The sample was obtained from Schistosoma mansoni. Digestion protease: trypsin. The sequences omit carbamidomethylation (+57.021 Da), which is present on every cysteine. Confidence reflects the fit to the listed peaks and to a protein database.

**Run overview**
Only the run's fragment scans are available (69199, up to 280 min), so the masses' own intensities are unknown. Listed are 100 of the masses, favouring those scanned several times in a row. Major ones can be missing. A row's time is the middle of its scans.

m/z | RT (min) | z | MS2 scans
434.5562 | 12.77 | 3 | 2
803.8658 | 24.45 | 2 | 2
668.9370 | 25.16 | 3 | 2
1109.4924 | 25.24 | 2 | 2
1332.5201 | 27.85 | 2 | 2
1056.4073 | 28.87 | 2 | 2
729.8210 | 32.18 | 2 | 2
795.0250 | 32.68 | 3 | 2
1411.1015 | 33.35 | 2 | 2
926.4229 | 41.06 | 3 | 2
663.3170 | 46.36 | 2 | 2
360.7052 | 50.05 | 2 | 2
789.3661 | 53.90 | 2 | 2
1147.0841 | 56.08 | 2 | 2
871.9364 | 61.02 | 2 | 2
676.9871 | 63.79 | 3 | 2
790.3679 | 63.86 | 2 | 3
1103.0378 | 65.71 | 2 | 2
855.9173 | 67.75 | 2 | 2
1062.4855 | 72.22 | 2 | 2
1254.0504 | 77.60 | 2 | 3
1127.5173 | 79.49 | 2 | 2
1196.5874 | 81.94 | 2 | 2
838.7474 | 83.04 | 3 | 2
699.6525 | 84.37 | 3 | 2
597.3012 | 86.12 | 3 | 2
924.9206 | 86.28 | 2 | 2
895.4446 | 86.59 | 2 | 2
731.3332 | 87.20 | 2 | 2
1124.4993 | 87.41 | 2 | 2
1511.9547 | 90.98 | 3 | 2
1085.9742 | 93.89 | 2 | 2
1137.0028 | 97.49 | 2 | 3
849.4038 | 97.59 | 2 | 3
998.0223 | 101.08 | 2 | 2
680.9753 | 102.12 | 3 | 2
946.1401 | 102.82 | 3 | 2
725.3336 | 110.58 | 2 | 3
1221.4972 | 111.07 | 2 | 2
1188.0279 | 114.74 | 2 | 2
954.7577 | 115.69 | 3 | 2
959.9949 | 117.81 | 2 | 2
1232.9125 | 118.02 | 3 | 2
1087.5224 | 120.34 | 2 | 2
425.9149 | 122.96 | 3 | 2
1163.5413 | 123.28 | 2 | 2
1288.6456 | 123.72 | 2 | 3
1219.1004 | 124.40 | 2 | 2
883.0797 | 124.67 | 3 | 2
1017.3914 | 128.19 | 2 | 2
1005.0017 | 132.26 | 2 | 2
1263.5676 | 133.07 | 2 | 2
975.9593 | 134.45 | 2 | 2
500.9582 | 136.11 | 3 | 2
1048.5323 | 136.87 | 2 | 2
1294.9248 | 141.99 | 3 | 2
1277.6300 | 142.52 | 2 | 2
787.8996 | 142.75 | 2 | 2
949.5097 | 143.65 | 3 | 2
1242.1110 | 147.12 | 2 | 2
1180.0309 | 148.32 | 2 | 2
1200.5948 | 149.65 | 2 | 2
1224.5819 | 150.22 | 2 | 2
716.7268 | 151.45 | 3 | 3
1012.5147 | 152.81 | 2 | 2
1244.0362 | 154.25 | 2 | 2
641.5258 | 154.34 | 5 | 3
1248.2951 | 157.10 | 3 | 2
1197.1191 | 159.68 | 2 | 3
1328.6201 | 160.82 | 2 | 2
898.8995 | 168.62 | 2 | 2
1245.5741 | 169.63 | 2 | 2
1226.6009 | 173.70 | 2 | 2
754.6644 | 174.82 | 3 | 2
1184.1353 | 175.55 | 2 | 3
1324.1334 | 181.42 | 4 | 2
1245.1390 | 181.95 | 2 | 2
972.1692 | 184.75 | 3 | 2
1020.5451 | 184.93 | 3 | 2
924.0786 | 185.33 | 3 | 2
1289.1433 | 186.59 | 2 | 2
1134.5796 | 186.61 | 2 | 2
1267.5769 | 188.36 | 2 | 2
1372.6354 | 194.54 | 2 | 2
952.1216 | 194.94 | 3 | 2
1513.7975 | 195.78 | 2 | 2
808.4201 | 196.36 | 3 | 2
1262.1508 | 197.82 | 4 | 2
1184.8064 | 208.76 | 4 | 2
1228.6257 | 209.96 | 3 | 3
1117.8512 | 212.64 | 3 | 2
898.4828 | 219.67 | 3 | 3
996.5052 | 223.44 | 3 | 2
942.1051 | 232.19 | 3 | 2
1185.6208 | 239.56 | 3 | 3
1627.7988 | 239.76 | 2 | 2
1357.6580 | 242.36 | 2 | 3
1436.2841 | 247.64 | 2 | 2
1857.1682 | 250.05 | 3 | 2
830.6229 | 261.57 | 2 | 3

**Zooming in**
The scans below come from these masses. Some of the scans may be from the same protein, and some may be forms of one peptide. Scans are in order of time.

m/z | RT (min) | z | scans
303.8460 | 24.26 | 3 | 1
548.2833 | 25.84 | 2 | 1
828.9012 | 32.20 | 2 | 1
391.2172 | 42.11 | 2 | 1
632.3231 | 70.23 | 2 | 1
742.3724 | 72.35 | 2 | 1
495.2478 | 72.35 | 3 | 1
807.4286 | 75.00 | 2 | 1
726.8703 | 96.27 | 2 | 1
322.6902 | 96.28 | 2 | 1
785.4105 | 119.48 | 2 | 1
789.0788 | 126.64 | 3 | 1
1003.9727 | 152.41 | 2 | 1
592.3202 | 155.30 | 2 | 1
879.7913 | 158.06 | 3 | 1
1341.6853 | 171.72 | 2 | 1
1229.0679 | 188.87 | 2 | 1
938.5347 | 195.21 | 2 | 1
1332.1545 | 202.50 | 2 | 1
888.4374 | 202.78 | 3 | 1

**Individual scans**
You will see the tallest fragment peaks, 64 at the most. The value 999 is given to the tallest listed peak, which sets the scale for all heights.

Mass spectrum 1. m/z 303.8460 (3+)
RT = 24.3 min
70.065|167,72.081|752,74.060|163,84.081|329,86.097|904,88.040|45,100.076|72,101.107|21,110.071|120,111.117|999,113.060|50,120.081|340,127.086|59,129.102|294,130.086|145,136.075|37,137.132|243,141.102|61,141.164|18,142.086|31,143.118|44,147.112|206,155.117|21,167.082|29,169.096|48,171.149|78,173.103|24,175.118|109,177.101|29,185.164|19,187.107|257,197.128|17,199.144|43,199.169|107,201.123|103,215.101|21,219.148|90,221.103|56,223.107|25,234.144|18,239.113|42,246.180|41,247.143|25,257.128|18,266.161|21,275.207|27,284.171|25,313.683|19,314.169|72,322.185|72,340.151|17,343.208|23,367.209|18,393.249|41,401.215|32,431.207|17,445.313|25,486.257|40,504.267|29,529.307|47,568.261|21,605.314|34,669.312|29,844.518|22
Matched peaks: y1 147.11; y1²⁺ 74.06; y2 275.21; y4 445.31; y1-H2O 129.10; y1-NH3 130.09; immonium V 72.08; immonium K-NH3 84.08; immonium L/I 86.10; immonium K 101.11; immonium F 120.08
Possible peptides:
- M(ox)VFAGLKK: 75%
From: Cytochrome c-like protein (Q15EU2), if the peptide is right

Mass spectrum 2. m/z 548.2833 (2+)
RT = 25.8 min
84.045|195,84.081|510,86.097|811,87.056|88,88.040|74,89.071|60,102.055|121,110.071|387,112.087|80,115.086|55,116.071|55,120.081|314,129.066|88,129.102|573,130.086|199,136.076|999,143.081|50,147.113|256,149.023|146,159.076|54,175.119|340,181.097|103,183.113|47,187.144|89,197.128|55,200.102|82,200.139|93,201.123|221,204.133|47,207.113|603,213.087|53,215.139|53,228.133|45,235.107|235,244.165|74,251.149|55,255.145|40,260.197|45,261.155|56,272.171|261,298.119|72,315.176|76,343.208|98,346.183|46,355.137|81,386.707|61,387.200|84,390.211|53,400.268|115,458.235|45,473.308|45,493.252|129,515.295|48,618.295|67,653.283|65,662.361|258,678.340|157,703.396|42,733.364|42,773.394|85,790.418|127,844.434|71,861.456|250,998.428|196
Matched peaks: y1 147.11; y2 244.17; y3 400.27; y4 515.30; y5 662.36; y6 790.42; y7 861.46; b2 235.11; y1-H2O 129.10; y1-NH3 130.09; y6-NH3 773.39; y6-H2O²⁺ 386.71; y6-NH3²⁺ 387.20; y7-NH3 844.43; a2 207.11; immonium Q-NH3 84.05; immonium K-NH3 84.08; immonium D 88.04; immonium R-NH3 112.09; immonium F 120.08; immonium Y 136.08
Possible peptides:
- AYAQFDRPK: 99%
From: Signal recognition particle subunit SRP72 (SRP72, P49965)

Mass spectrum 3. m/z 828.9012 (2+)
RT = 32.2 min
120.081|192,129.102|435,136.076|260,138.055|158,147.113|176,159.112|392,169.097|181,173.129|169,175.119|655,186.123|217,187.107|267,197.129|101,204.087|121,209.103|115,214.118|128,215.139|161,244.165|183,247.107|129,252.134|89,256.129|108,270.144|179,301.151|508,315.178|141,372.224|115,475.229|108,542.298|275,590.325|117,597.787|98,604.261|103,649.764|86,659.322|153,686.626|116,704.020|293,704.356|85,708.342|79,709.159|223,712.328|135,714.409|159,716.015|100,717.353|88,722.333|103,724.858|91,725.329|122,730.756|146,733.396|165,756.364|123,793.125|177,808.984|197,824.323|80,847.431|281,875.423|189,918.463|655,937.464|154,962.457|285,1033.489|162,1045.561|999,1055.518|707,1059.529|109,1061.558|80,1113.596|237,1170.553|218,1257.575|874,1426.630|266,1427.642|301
Matched peaks: y1 175.12; y6 733.40; y7 847.43; y8 918.46; y9 1055.52; y10 1170.55; y11 1257.58; b2 187.11; b3 301.15; b2-H2O 169.10; a2 159.11
Possible peptides:
- SVNVSDHANESTQLR: 99%
From: Putative spfh domain / Band 7 family protein (G4V8L7)

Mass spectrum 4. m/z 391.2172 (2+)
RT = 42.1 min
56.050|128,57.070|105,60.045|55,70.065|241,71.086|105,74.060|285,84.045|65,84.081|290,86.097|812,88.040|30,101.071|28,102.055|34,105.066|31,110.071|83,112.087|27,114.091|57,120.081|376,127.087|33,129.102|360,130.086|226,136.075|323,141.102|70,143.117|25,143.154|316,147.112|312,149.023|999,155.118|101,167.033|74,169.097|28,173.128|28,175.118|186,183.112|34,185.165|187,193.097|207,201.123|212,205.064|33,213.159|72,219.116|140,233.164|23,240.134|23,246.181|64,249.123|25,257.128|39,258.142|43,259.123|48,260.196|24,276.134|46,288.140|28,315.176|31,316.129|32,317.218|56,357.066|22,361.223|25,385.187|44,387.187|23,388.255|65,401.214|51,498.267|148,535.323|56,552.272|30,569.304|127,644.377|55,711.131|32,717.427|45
Matched peaks: y1 147.11; y2 260.20; y3 317.22; y4 388.26; y5 535.32; y1-H2O 129.10; y1-NH3 130.09; b2-CH4SO 183.11; b4-CH4SO 401.21; a2 219.12; internal-FAG 276.13; immonium K-NH3 84.08; immonium L/I 86.10; immonium F 120.08
Possible peptides:
- M(ox)VFAGLK: 99%
From: Cytochrome c-like protein (Q15EU2)

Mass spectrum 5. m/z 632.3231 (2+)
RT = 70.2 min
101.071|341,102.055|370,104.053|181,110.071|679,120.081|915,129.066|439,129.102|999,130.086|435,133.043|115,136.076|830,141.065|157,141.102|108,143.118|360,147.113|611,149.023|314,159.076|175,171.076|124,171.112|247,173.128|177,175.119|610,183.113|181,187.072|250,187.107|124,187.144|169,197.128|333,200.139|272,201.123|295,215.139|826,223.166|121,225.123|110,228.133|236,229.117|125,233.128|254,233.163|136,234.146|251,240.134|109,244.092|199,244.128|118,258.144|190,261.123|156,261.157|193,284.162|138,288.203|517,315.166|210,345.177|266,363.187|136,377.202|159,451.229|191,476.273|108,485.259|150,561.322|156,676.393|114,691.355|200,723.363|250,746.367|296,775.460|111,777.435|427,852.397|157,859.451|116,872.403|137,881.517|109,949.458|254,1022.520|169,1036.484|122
Matched peaks: y1 147.11; y2 234.15; y3 363.19; y4 476.27; y6 676.39; y7 777.44; b2 129.07; b3 244.09; y1-H2O 129.10; y1-NH3 130.09; y3-H2O 345.18; a2 101.07; immonium E 102.06
Possible peptides:
- AGDSGVTSLIESK: 99%
From: Putative lung seven transmembrane receptor (A0A3Q0KSQ0)

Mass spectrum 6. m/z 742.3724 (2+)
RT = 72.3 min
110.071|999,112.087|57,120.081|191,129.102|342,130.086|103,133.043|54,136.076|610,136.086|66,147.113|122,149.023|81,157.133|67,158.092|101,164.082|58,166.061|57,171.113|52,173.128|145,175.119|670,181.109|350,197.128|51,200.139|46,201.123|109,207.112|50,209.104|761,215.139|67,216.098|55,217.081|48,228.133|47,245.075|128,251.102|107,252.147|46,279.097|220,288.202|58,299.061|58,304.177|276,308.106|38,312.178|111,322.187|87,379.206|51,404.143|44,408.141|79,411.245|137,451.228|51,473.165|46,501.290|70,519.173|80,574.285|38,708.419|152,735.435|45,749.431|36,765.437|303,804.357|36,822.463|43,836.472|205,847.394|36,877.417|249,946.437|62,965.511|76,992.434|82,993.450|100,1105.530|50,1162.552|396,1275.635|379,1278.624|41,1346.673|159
Matched peaks: y1 175.12; y7 877.42; y9 1105.53; y10 1162.55; y11 1275.64; y12 1346.67; b2 209.10; b3 322.19; b4 379.21; y1-NH3 158.09; b3-H2O 304.18; a2 181.11; internal-IG 171.11; internal-NI-CO 200.14; internal-NI 228.13; immonium H 110.07; immonium R-NH3 112.09; immonium C(cam) 133.04
Possible peptides:
- HAIGIDCSNIIDR: 99%
From: type I protein arginine methyltransferase (PRMT1, Q4PLC2)

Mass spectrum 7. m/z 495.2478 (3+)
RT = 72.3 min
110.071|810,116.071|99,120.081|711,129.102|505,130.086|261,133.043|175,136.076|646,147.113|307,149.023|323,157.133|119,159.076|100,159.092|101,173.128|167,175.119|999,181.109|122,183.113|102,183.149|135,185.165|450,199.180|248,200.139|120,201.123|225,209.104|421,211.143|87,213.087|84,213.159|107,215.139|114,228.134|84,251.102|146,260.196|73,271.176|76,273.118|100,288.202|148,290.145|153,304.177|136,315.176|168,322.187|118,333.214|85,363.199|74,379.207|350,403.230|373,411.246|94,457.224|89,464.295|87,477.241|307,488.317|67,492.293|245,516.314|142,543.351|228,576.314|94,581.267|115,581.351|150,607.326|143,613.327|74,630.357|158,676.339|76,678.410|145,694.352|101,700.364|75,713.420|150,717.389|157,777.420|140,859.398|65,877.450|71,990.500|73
Same neutral mass as scan 6, in a different charge state and at about the same time. The peaks in common include scan 6's b2, b3, b4 and y1.
Matched peaks: y1 175.12; y2 290.15; y3 403.23; y4 516.31; y5 630.36; y6 717.39; b2 209.10; b3 322.19; b4 379.21; b5 492.29; b6 607.33; y2-NH3 273.12; y5-NH3 613.33; y6-NH3 700.36; b3-H2O 304.18; a2 181.11; a5 464.30; immonium H 110.07; immonium C(cam) 133.04
Possible peptides:
- HAIGIDCSNIIDR: 99%
From: type I protein arginine methyltransferase (PRMT1, Q4PLC2)

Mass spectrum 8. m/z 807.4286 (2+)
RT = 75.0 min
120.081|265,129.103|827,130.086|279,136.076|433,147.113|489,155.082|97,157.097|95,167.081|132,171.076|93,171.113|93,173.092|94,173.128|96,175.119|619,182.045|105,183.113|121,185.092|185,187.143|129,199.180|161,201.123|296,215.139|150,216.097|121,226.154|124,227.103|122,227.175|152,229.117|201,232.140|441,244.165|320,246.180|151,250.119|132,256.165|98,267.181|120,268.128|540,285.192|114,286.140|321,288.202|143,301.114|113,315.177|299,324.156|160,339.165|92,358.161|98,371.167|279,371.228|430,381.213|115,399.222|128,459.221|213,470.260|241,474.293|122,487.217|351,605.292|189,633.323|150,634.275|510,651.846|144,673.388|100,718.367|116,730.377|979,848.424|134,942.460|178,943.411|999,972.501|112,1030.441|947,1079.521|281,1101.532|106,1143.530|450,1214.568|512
Matched peaks: y1 147.11; y2 244.17; y5 633.32; y6 730.38; y8 972.50; b3 285.19; y1-H2O 129.10; y1-NH3 130.09; y2-H2O 226.15; b3-H2O 267.18; immonium Y 136.08
Possible peptides:
- GKVEEVELPPEYPK: 90%
From: type I protein arginine methyltransferase (PRMT1, Q4PLC2)

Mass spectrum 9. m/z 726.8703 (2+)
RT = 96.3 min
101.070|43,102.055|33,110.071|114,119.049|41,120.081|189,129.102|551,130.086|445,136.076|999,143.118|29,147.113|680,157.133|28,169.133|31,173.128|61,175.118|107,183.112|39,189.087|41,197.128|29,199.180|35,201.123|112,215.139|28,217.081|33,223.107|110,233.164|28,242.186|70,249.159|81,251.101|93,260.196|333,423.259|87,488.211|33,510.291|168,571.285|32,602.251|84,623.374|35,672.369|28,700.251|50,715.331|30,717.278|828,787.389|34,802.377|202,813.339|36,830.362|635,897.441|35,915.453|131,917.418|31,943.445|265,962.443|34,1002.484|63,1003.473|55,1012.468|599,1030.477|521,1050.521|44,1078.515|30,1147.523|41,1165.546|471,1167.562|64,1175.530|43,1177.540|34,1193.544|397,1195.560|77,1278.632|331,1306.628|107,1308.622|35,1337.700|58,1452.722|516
Matched peaks: y1 147.11; y2 260.20; y3 423.26; y4 510.29; y5 623.37; y11 1337.70; b2 217.08; b4 488.21; b5 602.25; b6 717.28; b7 830.36; b8 943.45; b9 1030.48; b10 1193.54; b11 1306.63; y1-H2O 129.10; y1-NH3 130.09; y2-H2O 242.19; b6-NH3 700.25; b7-NH3 813.34; b9-H2O 1012.47; b10-H2O 1175.53; a2 189.09; a8 915.45; a9 1002.48; a10 1165.55; a11 1278.63; parent 1452.72; internal-IS-CO 173.13; internal-IS-H2O 183.11; internal-IS 201.12; internal-SY-CO 223.11; internal-SY 251.10; immonium Y 136.08
Possible peptides:
- DTDRNDIISYLK: 99%
From: Cytochrome c-like protein (Q15EU2)

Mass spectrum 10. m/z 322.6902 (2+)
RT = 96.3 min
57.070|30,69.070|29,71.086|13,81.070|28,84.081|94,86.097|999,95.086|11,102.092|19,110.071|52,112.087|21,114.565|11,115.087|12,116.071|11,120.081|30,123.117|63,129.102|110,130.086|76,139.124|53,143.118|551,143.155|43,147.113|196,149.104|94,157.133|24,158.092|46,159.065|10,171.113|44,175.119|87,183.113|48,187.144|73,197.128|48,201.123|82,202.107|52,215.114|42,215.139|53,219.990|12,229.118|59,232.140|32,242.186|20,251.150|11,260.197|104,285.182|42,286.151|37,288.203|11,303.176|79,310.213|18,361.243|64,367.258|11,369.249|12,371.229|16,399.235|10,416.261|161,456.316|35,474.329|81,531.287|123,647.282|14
Matched peaks: no ion series assigned
Possible peptides: none found

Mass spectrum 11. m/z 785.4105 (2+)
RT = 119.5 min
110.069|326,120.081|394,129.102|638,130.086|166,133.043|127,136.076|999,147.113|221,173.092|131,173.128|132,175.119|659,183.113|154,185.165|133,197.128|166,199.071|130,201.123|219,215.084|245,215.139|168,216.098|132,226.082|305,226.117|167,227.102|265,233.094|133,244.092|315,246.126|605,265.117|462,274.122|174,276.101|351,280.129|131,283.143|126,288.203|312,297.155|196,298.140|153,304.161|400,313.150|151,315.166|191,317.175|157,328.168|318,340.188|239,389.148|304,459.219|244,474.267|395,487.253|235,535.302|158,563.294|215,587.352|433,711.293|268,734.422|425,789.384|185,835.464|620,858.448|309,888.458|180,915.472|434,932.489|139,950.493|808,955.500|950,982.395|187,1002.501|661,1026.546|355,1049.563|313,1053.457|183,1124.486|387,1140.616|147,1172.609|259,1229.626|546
Matched peaks: y1 175.12; y8 858.45; y9 955.50; y10 1026.55; b2-H2O 226.12; b2-NH3 227.10
Possible peptides:
- DKWLAPGGIIMPDR via the M+1 peak: 55%
From: type I protein arginine methyltransferase (PRMT1, Q4PLC2), if the peptide is right

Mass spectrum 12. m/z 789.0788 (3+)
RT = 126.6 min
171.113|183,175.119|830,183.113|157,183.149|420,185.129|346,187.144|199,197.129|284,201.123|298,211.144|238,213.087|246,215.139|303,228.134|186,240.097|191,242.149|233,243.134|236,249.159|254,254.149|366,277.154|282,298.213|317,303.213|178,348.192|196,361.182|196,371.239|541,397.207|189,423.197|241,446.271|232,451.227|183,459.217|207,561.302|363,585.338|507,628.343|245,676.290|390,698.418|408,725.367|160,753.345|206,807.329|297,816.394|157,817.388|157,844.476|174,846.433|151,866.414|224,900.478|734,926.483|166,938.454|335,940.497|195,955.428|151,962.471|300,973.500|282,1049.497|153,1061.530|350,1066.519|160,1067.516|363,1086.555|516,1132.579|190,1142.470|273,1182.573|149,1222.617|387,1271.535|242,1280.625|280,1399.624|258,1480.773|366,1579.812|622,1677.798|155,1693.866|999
Matched peaks: y8 962.47; y10 1132.58; y16 1677.80; b2 185.13; b3 298.21; y7-NH3 817.39
Possible peptides:
- IALYLLASSGENAVQTRPDSMK via the M+1 peak: 80%
From: Signal recognition particle subunit SRP72 (SRP72, P49965), if the peptide is right

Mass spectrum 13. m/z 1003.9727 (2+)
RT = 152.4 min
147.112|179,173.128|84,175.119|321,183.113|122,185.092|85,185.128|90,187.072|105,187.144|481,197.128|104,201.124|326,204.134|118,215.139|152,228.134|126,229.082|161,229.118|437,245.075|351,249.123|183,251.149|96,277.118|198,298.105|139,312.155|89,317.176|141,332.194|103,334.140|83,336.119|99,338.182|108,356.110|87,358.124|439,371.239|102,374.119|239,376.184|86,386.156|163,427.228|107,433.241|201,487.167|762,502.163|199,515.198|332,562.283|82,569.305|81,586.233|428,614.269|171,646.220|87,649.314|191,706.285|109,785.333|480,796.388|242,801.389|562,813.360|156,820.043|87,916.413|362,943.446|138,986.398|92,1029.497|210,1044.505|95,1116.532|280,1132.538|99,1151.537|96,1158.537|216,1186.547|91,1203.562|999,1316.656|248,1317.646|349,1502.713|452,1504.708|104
Matched peaks: y1 175.12; y2 338.18; y6 801.39; y7 916.41; y8 1029.50; y9 1116.53; y10 1203.56; y11 1316.66; y13 1502.71; b2 229.12; b3 376.18; y10-NH3 1186.55; a2 201.12; internal-FEG 334.14
Possible peptides:
- VEFEGELSSIDTTFNYR: 99%
From: type I protein arginine methyltransferase (PRMT1, Q4PLC2)

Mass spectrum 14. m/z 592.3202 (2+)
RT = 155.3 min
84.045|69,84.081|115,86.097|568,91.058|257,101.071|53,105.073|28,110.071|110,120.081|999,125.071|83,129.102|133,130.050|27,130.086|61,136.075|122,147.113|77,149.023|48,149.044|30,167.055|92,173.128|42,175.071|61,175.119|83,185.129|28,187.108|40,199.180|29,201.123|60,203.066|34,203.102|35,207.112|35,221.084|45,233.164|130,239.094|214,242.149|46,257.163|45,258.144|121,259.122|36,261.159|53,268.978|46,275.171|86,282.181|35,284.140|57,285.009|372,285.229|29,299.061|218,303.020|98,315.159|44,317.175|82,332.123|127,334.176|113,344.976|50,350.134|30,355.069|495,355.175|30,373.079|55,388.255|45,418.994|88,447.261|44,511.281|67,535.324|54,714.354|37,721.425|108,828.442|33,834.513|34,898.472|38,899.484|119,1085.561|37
Matched peaks: y1 147.11; y2 275.17; y3 388.26; y4 535.32; y6 721.43; y7 834.51; b2 203.07; b3 350.13; y1-H2O 129.10; y1-NH3 130.09; y2-NH3 258.14; b3-H2O 332.12; a2 175.07; internal-SVF 334.18; internal-FLSV 447.26; immonium Q-NH3 84.05; immonium K-NH3 84.08; immonium L/I 86.10; immonium Q 101.07; immonium F 120.08
Possible peptides:
- DSFLSVFIQK: 99%
From: Putative lung seven transmembrane receptor (A0A3Q0KSQ0)

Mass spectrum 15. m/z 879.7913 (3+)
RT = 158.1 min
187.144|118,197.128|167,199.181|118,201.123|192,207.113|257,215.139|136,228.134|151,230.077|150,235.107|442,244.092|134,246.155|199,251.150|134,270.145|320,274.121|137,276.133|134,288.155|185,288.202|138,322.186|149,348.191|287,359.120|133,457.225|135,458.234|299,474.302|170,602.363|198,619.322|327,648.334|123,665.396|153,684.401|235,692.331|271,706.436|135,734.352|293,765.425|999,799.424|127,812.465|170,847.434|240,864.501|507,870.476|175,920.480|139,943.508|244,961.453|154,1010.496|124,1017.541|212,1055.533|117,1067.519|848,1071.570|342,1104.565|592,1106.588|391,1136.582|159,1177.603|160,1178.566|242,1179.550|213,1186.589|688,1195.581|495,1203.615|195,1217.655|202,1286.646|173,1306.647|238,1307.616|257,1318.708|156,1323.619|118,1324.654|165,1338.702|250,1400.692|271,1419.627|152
Matched peaks: y2 288.20; y4 474.30; y5 602.36; y6 765.43; y9 1106.59; b2 235.11; b3 348.19; y19-H2O²⁺ 1136.58; b6-H2O 684.40; a2 207.11
Possible peptides:
- AYILQLNKEEEEANQVYQSVIR: 90%
From: Signal recognition particle subunit SRP72 (SRP72, P49965)
Looks chimeric with: SSLFQQGYLDMIEAR, 2+, precursor 879.43. Ions: y2 246.16; b3 288.16; y5 619.32; y6 734.35; y7 847.43; y8 1010.50; y9 1067.52; y10 1195.58

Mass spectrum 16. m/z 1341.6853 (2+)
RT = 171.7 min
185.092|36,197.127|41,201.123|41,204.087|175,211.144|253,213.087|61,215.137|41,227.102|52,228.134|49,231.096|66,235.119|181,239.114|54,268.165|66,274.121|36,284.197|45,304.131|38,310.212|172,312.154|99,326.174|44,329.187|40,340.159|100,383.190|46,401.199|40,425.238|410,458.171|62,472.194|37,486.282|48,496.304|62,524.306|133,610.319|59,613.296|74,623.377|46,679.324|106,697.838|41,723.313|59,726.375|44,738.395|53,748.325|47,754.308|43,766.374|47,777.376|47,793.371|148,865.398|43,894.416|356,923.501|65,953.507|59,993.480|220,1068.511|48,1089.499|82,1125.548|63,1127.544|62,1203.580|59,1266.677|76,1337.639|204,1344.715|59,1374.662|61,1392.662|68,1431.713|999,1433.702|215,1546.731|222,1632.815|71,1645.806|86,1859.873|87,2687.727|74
Matched peaks: y5 679.32; y6 793.37; y7 894.42; y8 993.48; y12 1431.71; y13 1546.73; y14 1645.81; y16 1859.87; b3 284.20; y10-NH3 1203.58; internal-PLV 310.21; internal-VDP 312.15; internal-PNQ 340.16; internal-PLVD 425.24; internal-PLVDV 524.31; internal-PLVDVV 623.38
Possible peptides:
- VALTEPLVDVVDPNQVVTNCCLVK: 90%
From: type I protein arginine methyltransferase (PRMT1, Q4PLC2)

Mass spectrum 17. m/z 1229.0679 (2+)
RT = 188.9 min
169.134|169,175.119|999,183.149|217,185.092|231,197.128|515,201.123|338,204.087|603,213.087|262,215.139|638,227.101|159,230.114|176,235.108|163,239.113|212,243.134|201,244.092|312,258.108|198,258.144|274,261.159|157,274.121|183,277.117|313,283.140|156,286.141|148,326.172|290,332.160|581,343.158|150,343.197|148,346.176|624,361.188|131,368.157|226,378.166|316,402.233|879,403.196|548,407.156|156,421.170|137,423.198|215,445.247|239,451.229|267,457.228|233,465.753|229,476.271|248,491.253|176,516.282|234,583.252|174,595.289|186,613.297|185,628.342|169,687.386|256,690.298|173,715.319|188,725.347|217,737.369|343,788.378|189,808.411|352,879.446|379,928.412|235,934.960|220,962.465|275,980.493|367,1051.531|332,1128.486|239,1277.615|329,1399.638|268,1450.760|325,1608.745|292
Matched peaks: no ion series assigned
Possible peptides: unassigned

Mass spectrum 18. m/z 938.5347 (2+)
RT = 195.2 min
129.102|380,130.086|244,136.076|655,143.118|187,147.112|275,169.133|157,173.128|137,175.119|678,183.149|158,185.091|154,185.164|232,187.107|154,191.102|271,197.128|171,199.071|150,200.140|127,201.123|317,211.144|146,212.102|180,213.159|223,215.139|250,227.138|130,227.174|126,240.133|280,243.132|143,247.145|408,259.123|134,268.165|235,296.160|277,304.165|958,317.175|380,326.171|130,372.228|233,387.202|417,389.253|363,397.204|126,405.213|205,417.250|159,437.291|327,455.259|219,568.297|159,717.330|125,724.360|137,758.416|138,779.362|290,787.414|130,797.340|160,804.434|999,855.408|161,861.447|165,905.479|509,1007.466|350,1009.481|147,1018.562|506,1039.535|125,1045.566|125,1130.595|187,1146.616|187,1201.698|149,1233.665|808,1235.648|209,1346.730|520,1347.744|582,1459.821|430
Matched peaks: y1 175.12; y7 804.43; y8 905.48; y9 1018.56; y10 1146.62; y11 1233.67; y12 1346.73; y13 1459.82; b2 247.15; b3 304.17; b4 417.25; y7-NH3 787.41; a4 389.25; internal-FGSL 405.21; y12 13C 1347.74
Possible peptides:
- VFGIILSQITPFGSLQR: 99%
From: Putative lung seven transmembrane receptor (A0A3Q0KSQ0)

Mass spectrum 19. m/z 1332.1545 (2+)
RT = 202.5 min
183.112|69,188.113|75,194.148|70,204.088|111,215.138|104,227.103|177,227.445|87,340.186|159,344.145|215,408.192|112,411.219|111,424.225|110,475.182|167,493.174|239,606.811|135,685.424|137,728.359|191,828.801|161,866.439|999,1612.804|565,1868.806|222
Matched peaks: y3 408.19; y7 866.44; b3 344.15; b4 475.18; internal-PEL 340.19
Possible peptides:
- EVDMYTITVPELTFSAPFTLTCK: 60%
From: type I protein arginine methyltransferase (PRMT1, Q4PLC2), if the peptide is right

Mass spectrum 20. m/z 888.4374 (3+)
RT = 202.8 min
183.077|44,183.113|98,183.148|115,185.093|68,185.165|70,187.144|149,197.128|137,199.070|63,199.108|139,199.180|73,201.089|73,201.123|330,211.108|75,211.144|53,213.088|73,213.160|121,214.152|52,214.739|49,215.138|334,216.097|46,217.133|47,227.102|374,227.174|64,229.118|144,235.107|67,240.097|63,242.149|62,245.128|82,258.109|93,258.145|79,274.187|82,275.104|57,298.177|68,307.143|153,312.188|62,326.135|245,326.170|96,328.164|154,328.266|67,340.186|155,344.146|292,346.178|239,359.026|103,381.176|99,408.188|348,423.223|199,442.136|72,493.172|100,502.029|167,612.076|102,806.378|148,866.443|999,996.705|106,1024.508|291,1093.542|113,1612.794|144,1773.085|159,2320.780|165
Matched peaks: y2 307.14; y3 408.19; y7 866.44; y9 1024.51; b2 229.12; b3 344.15; b2-H2O 211.11; b3-H2O 326.14; a2 201.12; internal-TVP 298.18; internal-VPE 326.17; internal-PFT-H2O 328.16; internal-PEL 340.19; internal-PFT 346.18
Possible peptides:
- EVDMYTITVPELTFSAPFTLTCK: 90%
From: type I protein arginine methyltransferase (PRMT1, Q4PLC2)

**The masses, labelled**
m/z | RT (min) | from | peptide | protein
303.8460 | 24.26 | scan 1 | M(ox)VFAGLKK (uncertain) | Cytochrome c-like protein (Q15EU2), if the peptide is right
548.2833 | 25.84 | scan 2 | AYAQFDRPK | SRP72
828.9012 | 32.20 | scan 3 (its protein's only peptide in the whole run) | SVNVSDHANESTQLR | Putative spfh domain / Band 7 family protein (G4V8L7) (rests on one peptide)
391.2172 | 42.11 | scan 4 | M(ox)VFAGLK | Cytochrome c-like protein (Q15EU2)
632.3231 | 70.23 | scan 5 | AGDSGVTSLIESK | Putative lung seven transmembrane receptor (A0A3Q0KSQ0)
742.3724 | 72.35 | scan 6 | HAIGIDCSNIIDR | PRMT1
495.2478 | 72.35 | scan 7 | HAIGIDCSNIIDR | PRMT1
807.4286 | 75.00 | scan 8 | GKVEEVELPPEYPK | PRMT1
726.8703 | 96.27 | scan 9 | DTDRNDIISYLK | Cytochrome c-like protein (Q15EU2)
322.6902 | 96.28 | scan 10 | no label | -
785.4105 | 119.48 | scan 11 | DKWLAPGGIIMPDR via the M+1 peak (uncertain) | PRMT1, if the peptide is right
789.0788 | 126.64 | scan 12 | IALYLLASSGENAVQTRPDSMK via the M+1 peak (uncertain) | SRP72, if the peptide is right
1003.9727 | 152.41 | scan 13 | VEFEGELSSIDTTFNYR | PRMT1
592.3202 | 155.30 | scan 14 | DSFLSVFIQK | Putative lung seven transmembrane receptor (A0A3Q0KSQ0)
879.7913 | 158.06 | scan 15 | AYILQLNKEEEEANQVYQSVIR | SRP72
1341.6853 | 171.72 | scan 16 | VALTEPLVDVVDPNQVVTNCCLVK | PRMT1
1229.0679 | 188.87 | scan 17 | no label | -
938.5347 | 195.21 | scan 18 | VFGIILSQITPFGSLQR | Putative lung seven transmembrane receptor (A0A3Q0KSQ0)
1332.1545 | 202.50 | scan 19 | EVDMYTITVPELTFSAPFTLTCK (uncertain) | PRMT1, if the peptide is right
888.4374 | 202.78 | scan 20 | EVDMYTITVPELTFSAPFTLTCK | PRMT1

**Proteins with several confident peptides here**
- Scans 2 and 15: 2 peptides of Signal recognition particle subunit SRP72 (SRP72, P49965). These scans cover residues 228-249 and 523-531 of its 707 residues. Scan 12 may belong here too.
- Scans 4 and 9: 2 peptides of Cytochrome c-like protein (Q15EU2). These scans cover residues 85-91 and 93-104 of its 108 residues. Scan 1 may belong here too.
- Scans 5, 14 and 18: 3 peptides of Putative lung seven transmembrane receptor (A0A3Q0KSQ0). These scans cover residues 45-54, 69-81 and 234-250 of its 630 residues.
- Scans 6, 7, 8, 13, 16 and 20: 5 peptides of type I protein arginine methyltransferase (PRMT1, Q4PLC2). These scans cover residues 94-106, 125-138, 213-259 and 341-357 of its 359 residues. Scans 11 and 19 may belong here too.